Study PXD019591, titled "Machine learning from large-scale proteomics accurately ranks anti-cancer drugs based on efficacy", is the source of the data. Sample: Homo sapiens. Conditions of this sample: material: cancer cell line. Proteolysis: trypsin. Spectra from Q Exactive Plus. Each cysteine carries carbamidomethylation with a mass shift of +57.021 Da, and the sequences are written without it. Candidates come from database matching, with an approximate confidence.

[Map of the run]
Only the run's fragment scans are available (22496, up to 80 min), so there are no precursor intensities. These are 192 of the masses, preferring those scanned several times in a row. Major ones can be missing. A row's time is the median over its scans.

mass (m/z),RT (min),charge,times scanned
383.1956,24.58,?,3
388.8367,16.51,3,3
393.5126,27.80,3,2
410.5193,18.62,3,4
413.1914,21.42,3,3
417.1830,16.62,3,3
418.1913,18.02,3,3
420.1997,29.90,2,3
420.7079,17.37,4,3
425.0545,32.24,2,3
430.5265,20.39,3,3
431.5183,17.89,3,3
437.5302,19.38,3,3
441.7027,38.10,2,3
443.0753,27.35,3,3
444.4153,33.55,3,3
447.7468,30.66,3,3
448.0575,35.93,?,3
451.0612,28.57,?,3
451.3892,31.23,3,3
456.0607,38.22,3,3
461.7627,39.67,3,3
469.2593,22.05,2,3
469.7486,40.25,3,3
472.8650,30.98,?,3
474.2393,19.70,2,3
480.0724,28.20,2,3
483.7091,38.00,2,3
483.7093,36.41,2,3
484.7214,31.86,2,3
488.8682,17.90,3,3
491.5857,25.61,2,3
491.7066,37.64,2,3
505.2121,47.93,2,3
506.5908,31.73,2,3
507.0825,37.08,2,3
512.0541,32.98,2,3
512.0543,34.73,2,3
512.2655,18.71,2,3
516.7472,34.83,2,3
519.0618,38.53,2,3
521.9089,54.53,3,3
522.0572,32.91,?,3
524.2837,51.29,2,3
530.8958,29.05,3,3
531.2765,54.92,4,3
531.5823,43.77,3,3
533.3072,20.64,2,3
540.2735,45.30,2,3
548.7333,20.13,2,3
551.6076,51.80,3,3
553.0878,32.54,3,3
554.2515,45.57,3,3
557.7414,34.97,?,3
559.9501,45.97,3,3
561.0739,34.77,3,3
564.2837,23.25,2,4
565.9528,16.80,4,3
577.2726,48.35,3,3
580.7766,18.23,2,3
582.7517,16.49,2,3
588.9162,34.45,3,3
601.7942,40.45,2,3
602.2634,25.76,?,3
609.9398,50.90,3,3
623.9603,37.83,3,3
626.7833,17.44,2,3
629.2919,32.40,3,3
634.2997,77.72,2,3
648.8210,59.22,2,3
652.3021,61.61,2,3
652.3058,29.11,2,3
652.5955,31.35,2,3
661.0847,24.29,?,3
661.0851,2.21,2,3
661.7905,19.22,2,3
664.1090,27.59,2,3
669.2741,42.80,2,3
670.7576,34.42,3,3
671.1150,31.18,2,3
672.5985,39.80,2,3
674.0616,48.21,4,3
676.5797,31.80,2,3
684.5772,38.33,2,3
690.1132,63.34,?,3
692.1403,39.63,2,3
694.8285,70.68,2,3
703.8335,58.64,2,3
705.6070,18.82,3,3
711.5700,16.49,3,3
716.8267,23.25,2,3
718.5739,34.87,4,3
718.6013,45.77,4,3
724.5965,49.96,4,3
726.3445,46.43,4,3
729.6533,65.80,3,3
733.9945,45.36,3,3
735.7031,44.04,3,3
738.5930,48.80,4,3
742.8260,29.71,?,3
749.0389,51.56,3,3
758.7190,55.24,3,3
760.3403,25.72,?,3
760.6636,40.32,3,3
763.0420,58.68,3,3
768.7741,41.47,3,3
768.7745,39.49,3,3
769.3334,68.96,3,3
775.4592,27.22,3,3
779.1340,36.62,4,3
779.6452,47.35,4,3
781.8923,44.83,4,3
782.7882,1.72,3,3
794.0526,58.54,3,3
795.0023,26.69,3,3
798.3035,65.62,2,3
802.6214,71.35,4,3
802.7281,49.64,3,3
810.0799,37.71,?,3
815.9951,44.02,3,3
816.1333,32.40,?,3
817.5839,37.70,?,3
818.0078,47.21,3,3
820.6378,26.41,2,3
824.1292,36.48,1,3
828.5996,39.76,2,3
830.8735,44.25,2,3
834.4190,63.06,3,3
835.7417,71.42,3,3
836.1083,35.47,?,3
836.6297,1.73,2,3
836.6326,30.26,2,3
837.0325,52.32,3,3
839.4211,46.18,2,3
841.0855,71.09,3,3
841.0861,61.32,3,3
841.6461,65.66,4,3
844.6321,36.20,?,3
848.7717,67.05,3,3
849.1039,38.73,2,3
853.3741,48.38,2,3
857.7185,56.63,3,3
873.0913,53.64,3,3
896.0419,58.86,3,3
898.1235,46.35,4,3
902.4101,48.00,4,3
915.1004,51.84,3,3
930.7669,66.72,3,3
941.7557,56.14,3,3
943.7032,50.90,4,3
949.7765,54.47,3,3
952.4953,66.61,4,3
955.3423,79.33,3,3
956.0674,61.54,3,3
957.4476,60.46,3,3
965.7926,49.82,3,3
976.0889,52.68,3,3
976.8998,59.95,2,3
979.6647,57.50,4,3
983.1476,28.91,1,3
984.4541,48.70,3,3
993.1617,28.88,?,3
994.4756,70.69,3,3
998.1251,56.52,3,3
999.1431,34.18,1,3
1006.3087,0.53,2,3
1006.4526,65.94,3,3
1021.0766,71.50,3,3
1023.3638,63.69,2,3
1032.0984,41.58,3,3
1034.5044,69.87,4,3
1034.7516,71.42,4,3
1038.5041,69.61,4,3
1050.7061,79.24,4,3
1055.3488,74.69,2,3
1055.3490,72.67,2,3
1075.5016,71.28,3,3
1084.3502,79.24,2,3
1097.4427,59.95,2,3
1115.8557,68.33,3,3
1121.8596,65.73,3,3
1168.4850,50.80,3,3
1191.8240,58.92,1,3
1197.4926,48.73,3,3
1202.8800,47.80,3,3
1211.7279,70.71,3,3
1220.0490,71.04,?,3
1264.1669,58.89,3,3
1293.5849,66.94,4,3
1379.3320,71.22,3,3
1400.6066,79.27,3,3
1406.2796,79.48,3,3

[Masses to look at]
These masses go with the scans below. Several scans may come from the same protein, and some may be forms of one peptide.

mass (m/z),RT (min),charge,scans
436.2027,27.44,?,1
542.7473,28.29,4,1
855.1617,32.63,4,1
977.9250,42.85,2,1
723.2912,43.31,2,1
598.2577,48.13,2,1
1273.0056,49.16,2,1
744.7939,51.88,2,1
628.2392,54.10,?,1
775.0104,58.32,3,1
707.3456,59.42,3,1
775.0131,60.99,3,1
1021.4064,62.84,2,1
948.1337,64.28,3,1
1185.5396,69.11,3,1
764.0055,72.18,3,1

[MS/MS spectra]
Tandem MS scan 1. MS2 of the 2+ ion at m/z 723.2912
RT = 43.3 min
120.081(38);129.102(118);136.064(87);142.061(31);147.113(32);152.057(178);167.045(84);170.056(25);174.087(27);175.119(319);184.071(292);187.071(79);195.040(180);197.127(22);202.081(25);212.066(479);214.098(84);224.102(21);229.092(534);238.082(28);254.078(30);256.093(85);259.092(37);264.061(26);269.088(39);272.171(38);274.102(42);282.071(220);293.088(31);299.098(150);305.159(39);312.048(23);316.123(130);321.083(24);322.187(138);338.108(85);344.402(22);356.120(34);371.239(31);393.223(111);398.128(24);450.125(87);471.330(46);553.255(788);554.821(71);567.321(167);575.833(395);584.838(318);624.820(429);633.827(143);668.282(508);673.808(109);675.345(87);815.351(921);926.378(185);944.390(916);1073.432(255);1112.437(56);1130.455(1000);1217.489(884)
Fragment assignments: 175.119 y1, 322.187 y2, 393.223 y3, 553.255 y4, 668.282 y5, 815.351 y6, 944.390 y7, 1073.432 y8, 1130.455 y9, 1217.489 y10, 229.092 b2, 316.123 b3, 305.159 y2-NH3, 926.378 y7-H2O, 1112.437 y9-H2O, 212.066 b2-NH3, 299.098 b3-NH3, 356.120 b4-NH3, 174.087 int NS-CO, 184.071 int NS-H2O, 187.071 int GE, 202.081 int NS, 256.093 int SGE-H2O, 259.092 int EE, 274.102 int SGE, 120.081 immonium F
Peptide: NNSGEEFDCAFR
Confidence in the match: secure
Other possibilities: none
From: RNA cytosine C(5)-methyltransferase NSUN2 (NSUN2, Q08J23)

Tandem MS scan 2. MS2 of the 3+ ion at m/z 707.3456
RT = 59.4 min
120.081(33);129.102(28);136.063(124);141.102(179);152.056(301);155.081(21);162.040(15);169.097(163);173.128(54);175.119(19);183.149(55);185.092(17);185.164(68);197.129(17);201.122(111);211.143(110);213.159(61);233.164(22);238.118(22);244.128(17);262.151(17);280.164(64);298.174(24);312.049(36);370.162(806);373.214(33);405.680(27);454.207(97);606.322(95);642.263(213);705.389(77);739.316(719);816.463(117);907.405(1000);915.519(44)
Fragment assignments: 175.119 y1, 262.151 y2, 642.263 y5, 739.316 y6, 370.162 y6^2, 405.680 y7^2, 907.405 y8, 454.207 y8^2, 201.122 b2, 298.174 b3, 280.164 b3-H2O, 173.128 a2, 141.102 int PA-CO, 155.081 int PG, 169.097 int PA, 183.149 int PL-CO, 185.092 int PS, 197.129 int VP, 211.143 int PL
Peptide: VTPLPSLAS[+79.9663]PAVPAPGYCSR
Confidence in the match: favoured
Other possibilities: VTPLPS[+79.9663]LASPAVPAPGYCSR (outside chance)
The fragments leave the site open.
From: Holliday junction recognition protein (HJURP, Q8NCD3)

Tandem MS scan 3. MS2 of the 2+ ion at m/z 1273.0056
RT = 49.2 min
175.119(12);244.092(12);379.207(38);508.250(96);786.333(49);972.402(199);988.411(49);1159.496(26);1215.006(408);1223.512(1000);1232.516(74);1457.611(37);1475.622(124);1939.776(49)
Fragment assignments: 175.119 y1, 379.207 y3, 508.250 y4, 786.333 y6, 972.402 y8, 244.092 b2, 988.411 y16-H3PO4^2, 1159.496 y19-H3PO4^2, 1475.622 b12-H3PO4, 1939.776 b16-H3PO4
Peptide: ENVEYIEREES[+79.9663]DGEYDEFGR
Confidence in the match: probable
Other possibilities: none
From: Zinc finger Ran-binding domain-containing protein 2 (ZRANB2, O95218)

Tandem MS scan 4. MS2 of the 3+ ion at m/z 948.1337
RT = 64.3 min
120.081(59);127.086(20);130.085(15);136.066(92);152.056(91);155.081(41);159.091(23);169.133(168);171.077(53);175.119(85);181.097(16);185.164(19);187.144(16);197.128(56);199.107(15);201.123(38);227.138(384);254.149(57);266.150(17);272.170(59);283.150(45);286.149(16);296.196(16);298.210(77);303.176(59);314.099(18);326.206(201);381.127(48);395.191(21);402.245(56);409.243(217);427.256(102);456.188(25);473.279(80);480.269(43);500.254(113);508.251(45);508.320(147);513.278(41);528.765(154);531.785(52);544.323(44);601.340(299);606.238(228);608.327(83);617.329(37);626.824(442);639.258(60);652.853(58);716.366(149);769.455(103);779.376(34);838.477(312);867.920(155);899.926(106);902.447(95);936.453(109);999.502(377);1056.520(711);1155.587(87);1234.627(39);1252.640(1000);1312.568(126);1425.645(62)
Fragment assignments: 175.119 y1, 303.176 y2, 402.245 y3, 473.279 y4, 601.340 y5, 716.366 y6, 902.447 y7, 999.502 y8, 500.254 y8^2, 1056.520 y9, 528.765 y9^2, 1155.587 y10, 1252.640 y11, 626.824 y11^2, 227.138 b2, 326.206 b3, 427.256 b4, 769.455 b7, 936.453 b8, 286.149 y2-NH3, 1234.627 y11-H2O, 409.243 b4-H2O, 838.477 b8-H3PO4, 508.251 b9-H2O^2, 617.329 b13-H3PO4^2, 652.853 b14-H3PO4^2, 298.210 a3, 127.086 int PG-CO, 155.081 int PG, 169.133 int PV-CO, 181.097 int TP-H2O, 197.128 int PV, 199.107 int TP, 201.123 int VT, 254.149 int PVG, 456.188 int GPWD, 159.091 immonium W
Peptide: [+42.0106]-ALVTVSRS[+79.9663]PPGSGASTPVGPWDQAVQR
Confidence in the match: probable
Other possibilities: none
From: Protein phosphatase Slingshot homolog 3 (SSH3, Q8TE77)

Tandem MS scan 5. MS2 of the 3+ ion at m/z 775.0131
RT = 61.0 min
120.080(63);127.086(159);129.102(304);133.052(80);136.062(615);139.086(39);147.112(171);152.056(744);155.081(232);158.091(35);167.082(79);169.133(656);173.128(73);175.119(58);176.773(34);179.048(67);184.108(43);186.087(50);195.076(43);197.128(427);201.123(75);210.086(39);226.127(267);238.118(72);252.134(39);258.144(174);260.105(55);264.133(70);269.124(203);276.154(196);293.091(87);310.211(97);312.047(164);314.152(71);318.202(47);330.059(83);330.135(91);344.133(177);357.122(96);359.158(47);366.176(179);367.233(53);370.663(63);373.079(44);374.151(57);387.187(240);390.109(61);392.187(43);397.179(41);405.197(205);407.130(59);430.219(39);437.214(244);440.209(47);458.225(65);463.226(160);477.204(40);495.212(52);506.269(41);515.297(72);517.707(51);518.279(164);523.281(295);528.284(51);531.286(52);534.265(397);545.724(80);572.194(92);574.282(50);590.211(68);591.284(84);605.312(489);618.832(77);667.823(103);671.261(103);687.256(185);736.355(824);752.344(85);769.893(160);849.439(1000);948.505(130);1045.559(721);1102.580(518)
Fragment assignments: 147.112 y1, 276.154 y2, 405.197 y3, 518.279 y4, 605.312 y5, 736.355 y6, 849.439 y7, 948.505 y8, 1045.559 y9, 523.281 y9^2, 1102.580 y10, 769.893 y15^2, 260.105 b2, 374.151 b3, 129.102 y1-H2O, 258.144 y2-H2O, 387.187 y3-H2O, 357.122 b3-NH3, 590.211 b5-H3PO4, 687.256 b6-H3PO4, 127.086 int PG-CO, 155.081 int PG, 158.091 int NA-CO, 169.133 int PV-CO, 173.128 int SI-CO, 186.087 int NA, 197.128 int PV, 201.123 int SI, 252.134 int PPG, 269.124 int PGN, 310.211 int PVI, 366.176 int PPGN, 367.233 int GPVI, 397.179 int PGNAG, 437.214 int PPGNA, 463.226 int PPPGN, 528.284 int PVIMS, 534.265 int PPPGNA
Peptide: QMNM[+15.9949]S[+79.9663]PPPGNAGPVIMSIEEK
Confidence in the match: secure
Other possibilities: none
From: Polyadenylate-binding protein 2 (PABPN1, Q86U42) (or a close relative)

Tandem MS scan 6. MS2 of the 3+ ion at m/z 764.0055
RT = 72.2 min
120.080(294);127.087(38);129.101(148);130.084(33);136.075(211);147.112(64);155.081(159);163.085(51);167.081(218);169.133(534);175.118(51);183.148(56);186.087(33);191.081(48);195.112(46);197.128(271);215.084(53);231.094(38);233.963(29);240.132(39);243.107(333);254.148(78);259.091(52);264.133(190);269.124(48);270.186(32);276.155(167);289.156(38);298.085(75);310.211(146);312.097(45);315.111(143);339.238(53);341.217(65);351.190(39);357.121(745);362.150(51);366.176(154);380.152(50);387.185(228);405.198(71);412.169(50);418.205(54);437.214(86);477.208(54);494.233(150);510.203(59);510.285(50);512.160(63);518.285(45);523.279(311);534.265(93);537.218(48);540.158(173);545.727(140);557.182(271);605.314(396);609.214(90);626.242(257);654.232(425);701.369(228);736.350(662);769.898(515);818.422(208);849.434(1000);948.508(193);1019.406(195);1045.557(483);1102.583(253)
Compared with scan 5, this peptide measures about 33.02 Da lighter. Shared peaks include scan 5's y5, y6, y7, y8, y9, y9^2, y10 and y15^2.
Fragment assignments: 147.112 y1, 276.155 y2, 405.198 y3, 518.285 y4, 605.314 y5, 736.350 y6, 849.434 y7, 948.508 y8, 1045.557 y9, 523.279 y9^2, 1102.583 y10, 769.898 y15^2, 818.422 y16^2, 357.121 b3, 129.101 y1-H2O, 387.185 y3-H2O, 557.182 b5-H3PO4, 654.232 b6-H3PO4, 1019.406 b10-H3PO4, 215.084 a2, 127.087 int PG-CO, 155.081 int PG, 169.133 int PV-CO, 186.087 int NA, 195.112 int PP, 197.128 int PV, 243.107 int GNA, 254.148 int GPV, 259.091 int EE, 269.124 int PGN, 310.211 int PVI, 366.176 int PPGN, 437.214 int PPGNA, 494.233 int PPGNAG, 534.265 int PPPGNA
Peptide: [-17.0265]-QMNMS[+79.9663]PPPGNAGPVIMSIEEK
Confidence in the match: secure
Other possibilities: none
From: Polyadenylate-binding protein 2 (PABPN1, Q86U42) (or a close relative)

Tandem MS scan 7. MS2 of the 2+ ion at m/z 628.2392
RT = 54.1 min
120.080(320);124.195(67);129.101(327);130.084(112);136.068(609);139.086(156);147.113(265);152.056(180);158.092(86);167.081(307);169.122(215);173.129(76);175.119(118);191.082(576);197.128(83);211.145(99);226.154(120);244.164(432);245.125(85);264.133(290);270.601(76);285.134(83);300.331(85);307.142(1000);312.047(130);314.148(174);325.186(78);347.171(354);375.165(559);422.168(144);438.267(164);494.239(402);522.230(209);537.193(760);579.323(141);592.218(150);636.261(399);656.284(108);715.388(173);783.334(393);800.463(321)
Fragment assignments: 147.113 y1, 307.142 y2, 422.168 y3, 537.193 y4, 636.261 y5, 783.334 y6, 129.101 y1-H2O, 130.084 y1-NH3, 191.082 b2-H2O, 375.165 b4-H3PO4, 522.230 b5-H3PO4, 245.125 int PF, 120.080 immonium F
Peptide: [-17.0265]-QPS[+79.9663]PFVDDCK
Confidence in the match: secure
Other possibilities: none
From: RNA-binding protein 20 (RBM20, Q5T481)

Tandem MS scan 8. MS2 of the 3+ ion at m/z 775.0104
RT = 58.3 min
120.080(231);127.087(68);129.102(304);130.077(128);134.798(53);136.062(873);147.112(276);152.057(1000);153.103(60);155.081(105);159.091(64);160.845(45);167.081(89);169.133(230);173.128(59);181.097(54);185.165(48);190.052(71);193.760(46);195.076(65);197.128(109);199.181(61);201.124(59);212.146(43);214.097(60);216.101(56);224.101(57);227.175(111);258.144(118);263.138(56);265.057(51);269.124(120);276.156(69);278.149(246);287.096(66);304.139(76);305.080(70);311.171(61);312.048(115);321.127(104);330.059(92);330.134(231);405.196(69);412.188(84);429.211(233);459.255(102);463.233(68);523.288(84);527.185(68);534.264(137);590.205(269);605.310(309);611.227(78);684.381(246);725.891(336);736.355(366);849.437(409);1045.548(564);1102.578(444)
Fragment assignments: 147.112 y1, 276.156 y2, 405.196 y3, 605.310 y5, 736.355 y6, 849.437 y7, 1045.548 y9, 523.288 y9^2, 1102.578 y10, 129.102 y1-H2O, 258.144 y2-H2O, 590.205 b5-H3PO4, 269.124 int PGN, 534.264 int PPPGNA
Peptide: QM[+15.9949]NMS[+79.9663]PPPGNAGPVIMSIEEK
Confidence in the match: uncertain
Other possibilities: QMNM[+15.9949]S[+79.9663]PPPGNAGPVIMSIEEK (uncertain)
The fragments leave the site open.
From: Polyadenylate-binding protein 2 (PABPN1, Q86U42) (or a close relative)

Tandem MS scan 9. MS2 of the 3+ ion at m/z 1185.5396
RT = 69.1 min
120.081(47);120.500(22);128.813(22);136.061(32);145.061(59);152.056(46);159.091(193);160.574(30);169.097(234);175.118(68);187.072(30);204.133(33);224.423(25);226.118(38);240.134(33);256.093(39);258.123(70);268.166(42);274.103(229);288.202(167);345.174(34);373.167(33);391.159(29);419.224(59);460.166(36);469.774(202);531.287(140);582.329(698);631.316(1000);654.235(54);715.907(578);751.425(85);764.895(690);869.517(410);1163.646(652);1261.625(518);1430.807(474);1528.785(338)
Fragment assignments: 175.118 y1, 288.202 y2, 531.287 y4, 869.517 y7, 1261.625 y10, 631.316 y10^2, 1528.785 y13, 764.895 y13^2, 145.061 b2, 274.103 b3, 373.167 b4, 469.774 y8-H3PO4^2, 1163.646 y10-H3PO4, 582.329 y10-H3PO4^2, 1430.807 y13-H3PO4, 715.907 y13-H3PO4^2, 751.425 y14-H3PO4^2, 256.093 b3-H2O, 345.174 a4, 169.097 int AP, 187.072 int GE, 226.118 int PQ, 240.134 int APA, 258.123 int AW, 268.166 int PAV, 159.091 immonium W
Peptide: SGEVDATS[+79.9663]DQEESVAWALAPAVPQS[+79.9663]PLKNELR
Confidence in the match: outside chance
Other possibilities: SGEVDATSDQEES[+79.9663]VAWALAPAVPQS[+79.9663]PLKNELR (outside chance); SGEVDAT[+79.9663]SDQEESVAWALAPAVPQS[+79.9663]PLKNELR (outside chance)
The fragments leave the site open.
From: Holliday junction recognition protein (HJURP, Q8NCD3)

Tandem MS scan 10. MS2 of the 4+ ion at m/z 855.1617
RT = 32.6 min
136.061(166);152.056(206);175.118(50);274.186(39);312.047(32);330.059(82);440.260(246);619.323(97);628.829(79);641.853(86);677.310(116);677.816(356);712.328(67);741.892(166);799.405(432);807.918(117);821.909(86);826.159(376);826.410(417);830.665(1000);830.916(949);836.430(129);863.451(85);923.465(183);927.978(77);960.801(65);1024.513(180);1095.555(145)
Fragment assignments: 175.118 y1, 274.186 y2, 641.853 b13^2, 741.892 b15^2, 799.405 b16^2, 863.451 b17^2, 927.978 b18^2, 960.801 b28^3, 440.260 y4-H3PO4, 836.430 y8-H3PO4, 923.465 y9-H3PO4, 1024.513 y10-H3PO4, 1095.555 y11-H3PO4, 830.665 precursor-H3PO4^4, 830.916 precursor-H3PO4^4 isotope
Peptide: GPPRPRPAPAVGEAEDKENQQATSGPNQPS[+79.9663]VR
Confidence in the match: probable
Other possibilities: none
From: Y-box-binding protein 3 (YBX3, P16989)

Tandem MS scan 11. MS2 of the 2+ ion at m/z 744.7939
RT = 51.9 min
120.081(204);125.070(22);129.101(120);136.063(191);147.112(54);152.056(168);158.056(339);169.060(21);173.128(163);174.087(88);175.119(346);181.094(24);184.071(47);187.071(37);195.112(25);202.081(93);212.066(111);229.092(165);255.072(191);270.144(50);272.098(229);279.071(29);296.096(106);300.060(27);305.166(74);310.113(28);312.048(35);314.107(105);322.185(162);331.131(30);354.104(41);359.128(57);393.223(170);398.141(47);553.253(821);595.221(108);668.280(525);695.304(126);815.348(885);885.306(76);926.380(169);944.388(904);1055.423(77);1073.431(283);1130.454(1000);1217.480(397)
Compared with scan 1, this peptide measures about 43.01 Da heavier. Shared peaks include scan 1's y3, y4, y5, y6, y7, y8, y9 and y10. Shifted by that mass: scan 1's b2 to 272.098, b3 to 359.128.
Fragment assignments: 175.119 y1, 322.185 y2, 393.223 y3, 553.253 y4, 668.280 y5, 815.348 y6, 944.388 y7, 1073.431 y8, 1130.454 y9, 1217.480 y10, 158.056 b1, 272.098 b2, 359.128 b3, 926.380 y7-H2O, 1055.423 y8-H2O, 255.072 b2-NH3, 398.141 b4-H2O, 331.131 a3, 169.060 int GE-H2O, 174.087 int NS-CO, 184.071 int NS-H2O, 187.071 int GE, 202.081 int NS, 120.081 immonium F
Peptide: [+43.0058]-NNSGEEFDCAFR
Confidence in the match: probable
Other possibilities: none
From: RNA cytosine C(5)-methyltransferase NSUN2 (NSUN2, Q08J23)

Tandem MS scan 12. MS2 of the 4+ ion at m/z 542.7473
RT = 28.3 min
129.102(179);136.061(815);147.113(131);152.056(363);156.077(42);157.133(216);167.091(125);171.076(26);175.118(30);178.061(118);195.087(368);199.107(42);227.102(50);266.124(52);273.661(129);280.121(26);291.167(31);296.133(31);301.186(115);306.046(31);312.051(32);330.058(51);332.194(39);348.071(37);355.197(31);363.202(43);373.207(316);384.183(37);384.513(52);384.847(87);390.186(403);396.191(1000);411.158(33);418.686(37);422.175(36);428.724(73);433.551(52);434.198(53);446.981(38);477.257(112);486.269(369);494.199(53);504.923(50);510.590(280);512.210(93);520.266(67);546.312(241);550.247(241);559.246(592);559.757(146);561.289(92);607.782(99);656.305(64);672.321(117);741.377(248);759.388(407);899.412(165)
Fragment assignments: 147.113 y1, 373.207 y3, 561.289 y5, 759.388 y7, 428.724 y8^2, 195.087 b2, 296.133 b3, 411.158 b4, 512.210 b5, 129.102 y1-H2O, 355.197 y3-H2O, 741.377 y7-H2O, 494.199 b5-H2O, 418.686 b8-H2O^2, 607.782 b12-H3PO4^2, 656.305 b13-H3PO4^2, 167.091 a2
Peptide: GHTDTEGRPPS[+79.9663]PPPTSTPEK
Confidence in the match: probable
Other possibilities: GHTDT[+79.9663]EGRPPSPPPTSTPEK (outside chance)
The fragments leave the site open.
From: Heat shock factor protein 1 (HSF1, Q00613)

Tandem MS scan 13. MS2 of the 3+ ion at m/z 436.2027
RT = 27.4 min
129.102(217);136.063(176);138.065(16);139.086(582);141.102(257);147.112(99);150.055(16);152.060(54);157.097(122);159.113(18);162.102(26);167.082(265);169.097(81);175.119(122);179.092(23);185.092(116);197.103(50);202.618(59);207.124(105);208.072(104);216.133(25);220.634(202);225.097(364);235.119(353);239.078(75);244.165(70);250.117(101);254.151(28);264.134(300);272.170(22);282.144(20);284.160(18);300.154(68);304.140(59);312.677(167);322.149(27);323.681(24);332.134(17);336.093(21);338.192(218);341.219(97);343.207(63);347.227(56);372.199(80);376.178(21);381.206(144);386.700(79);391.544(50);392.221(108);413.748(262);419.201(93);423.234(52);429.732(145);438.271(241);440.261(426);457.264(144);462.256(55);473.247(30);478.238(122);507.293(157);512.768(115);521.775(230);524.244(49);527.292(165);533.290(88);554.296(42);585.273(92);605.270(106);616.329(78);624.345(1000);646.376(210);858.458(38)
Fragment assignments: 175.119 y1, 343.207 y3, 440.261 y4, 220.634 y4^2, 527.292 y5, 624.345 y6, 312.677 y6^2, 381.206 y7^2, 858.458 y8, 429.732 y8^2, 473.247 y9^2, 521.775 y10^2, 423.234 y4-NH3, 372.199 y7-H2O^2, 512.768 y10-H2O^2, 167.082 b2-H3PO4, 264.134 b3-H3PO4, 585.273 b6-H3PO4, 282.144 int PPS, 304.140 int SPH-H2O, 322.149 int SPH, 419.201 int PSPH
Peptide: S[+79.9663]PPSPHPSPPAR
Confidence in the match: probable
Other possibilities: SPPS[+79.9663]PHPSPPAR (outside chance)
The fragments leave the site open.
From: Centlein (CNTLN, Q9NXG0)

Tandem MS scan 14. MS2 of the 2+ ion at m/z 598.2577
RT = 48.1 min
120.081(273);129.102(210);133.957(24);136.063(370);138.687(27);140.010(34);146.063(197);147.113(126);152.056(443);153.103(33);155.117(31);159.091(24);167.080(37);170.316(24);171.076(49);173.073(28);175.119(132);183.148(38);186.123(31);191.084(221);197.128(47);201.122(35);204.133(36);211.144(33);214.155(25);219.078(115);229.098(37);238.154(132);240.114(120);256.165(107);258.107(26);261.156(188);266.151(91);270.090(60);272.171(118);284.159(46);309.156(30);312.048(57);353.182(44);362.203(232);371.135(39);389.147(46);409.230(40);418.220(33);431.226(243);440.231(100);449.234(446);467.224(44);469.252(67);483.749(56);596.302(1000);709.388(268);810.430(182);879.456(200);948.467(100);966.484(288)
Fragment assignments: 147.113 y1, 204.133 y2, 261.156 y3, 362.203 y4, 449.234 y5, 596.302 y6, 709.388 y7, 810.430 y8, 219.078 b2, 129.102 y1-H2O, 186.123 y2-H2O, 431.226 y5-H2O, 879.456 y9-H3PO4, 440.231 y9-H3PO4^2, 966.484 y10-H3PO4, 483.749 y10-H3PO4^2, 389.147 b4-H3PO4, 191.084 a2, 120.081 immonium F
Peptide: MSS[+79.9663]TIFSTGGK
Confidence in the match: secure
Other possibilities: none
From: Serine/threonine-protein kinase PAK 2 (PAK2, Q13177)

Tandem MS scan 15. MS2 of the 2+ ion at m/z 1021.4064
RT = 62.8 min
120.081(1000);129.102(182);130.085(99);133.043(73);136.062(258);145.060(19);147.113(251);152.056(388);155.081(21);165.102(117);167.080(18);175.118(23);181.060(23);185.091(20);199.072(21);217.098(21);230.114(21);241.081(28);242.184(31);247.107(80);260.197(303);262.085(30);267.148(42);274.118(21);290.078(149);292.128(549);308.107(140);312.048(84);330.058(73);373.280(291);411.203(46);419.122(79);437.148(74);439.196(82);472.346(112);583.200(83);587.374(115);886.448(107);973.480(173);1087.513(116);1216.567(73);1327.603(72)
Fragment assignments: 147.113 y1, 260.197 y2, 373.280 y3, 472.346 y4, 587.374 y5, 145.060 b2, 292.128 b3, 439.196 b4, 129.102 y1-H2O, 130.085 y1-NH3, 242.184 y2-H2O, 886.448 y8-H3PO4, 973.480 y9-H3PO4, 1087.513 y10-H3PO4, 1216.567 y11-H3PO4, 274.118 b3-H2O, 411.203 a4, 262.085 int CE-CO, 290.078 int CE, 308.107 int FC, 419.122 int CEE, 437.148 int FCE, 120.081 immonium F, 133.043 immonium C(cam)
Peptide: SGFFCEENSS[+79.9663]DDDVILK
Confidence in the match: probable
Other possibilities: SGFFCEENS[+79.9663]SDDDVILK (outside chance)
The fragments leave the site open.
From: Pleckstrin (PLEK, P08567)

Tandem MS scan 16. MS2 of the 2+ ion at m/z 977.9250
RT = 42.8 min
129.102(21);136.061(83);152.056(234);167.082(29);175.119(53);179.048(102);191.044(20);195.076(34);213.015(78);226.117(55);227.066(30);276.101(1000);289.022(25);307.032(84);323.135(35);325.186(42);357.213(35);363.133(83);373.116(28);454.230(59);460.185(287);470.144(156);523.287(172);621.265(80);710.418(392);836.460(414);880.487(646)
Fragment assignments: -
Peptide: no peptide assigned

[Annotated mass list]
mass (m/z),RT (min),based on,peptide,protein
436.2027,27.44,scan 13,S[+79.9663]PPSPHPSPPAR (site uncertain),CNTLN
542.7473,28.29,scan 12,GHTDTEGRPPS[+79.9663]PPPTSTPEK (site uncertain),HSF1
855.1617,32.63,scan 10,GPPRPRPAPAVGEAEDKENQQATSGPNQPS[+79.9663]VR,YBX3
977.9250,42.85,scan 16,no label,-
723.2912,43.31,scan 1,NNSGEEFDCAFR,NSUN2
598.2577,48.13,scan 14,MSS[+79.9663]TIFSTGGK,PAK2
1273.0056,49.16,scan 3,ENVEYIEREES[+79.9663]DGEYDEFGR,ZRANB2
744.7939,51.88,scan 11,[+43.0058]-NNSGEEFDCAFR,NSUN2
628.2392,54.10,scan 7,[-17.0265]-QPS[+79.9663]PFVDDCK,RBM20
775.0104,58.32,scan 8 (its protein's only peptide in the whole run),QM[+15.9949]NMS[+79.9663]PPPGNAGPVIMSIEEK (site uncertain),PABPN1 (or a close relative) (rests on one peptide)
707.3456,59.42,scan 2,VTPLPSLAS[+79.9663]PAVPAPGYCSR (site uncertain),HJURP
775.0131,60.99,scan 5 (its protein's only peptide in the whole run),QMNM[+15.9949]S[+79.9663]PPPGNAGPVIMSIEEK,PABPN1 (or a close relative) (rests on one peptide)
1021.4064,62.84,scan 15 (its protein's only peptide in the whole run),SGFFCEENSS[+79.9663]DDDVILK (site uncertain),PLEK (rests on one peptide)
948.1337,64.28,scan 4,[+42.0106]-ALVTVSRS[+79.9663]PPGSGASTPVGPWDQAVQR,SSH3
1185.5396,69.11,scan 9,SGEVDATS[+79.9663]DQEESVAWALAPAVPQS[+79.9663]PLKNELR (site uncertain),HJURP
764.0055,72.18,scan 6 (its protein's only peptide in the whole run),[-17.0265]-QMNMS[+79.9663]PPPGNAGPVIMSIEEK,PABPN1 (or a close relative) (rests on one peptide)

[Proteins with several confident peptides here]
- Scans 2 and 9: 2 peptides of Holliday junction recognition protein (HJURP, Q8NCD3). These scans cover residues 116-147 and 177-196 of its 748 residues.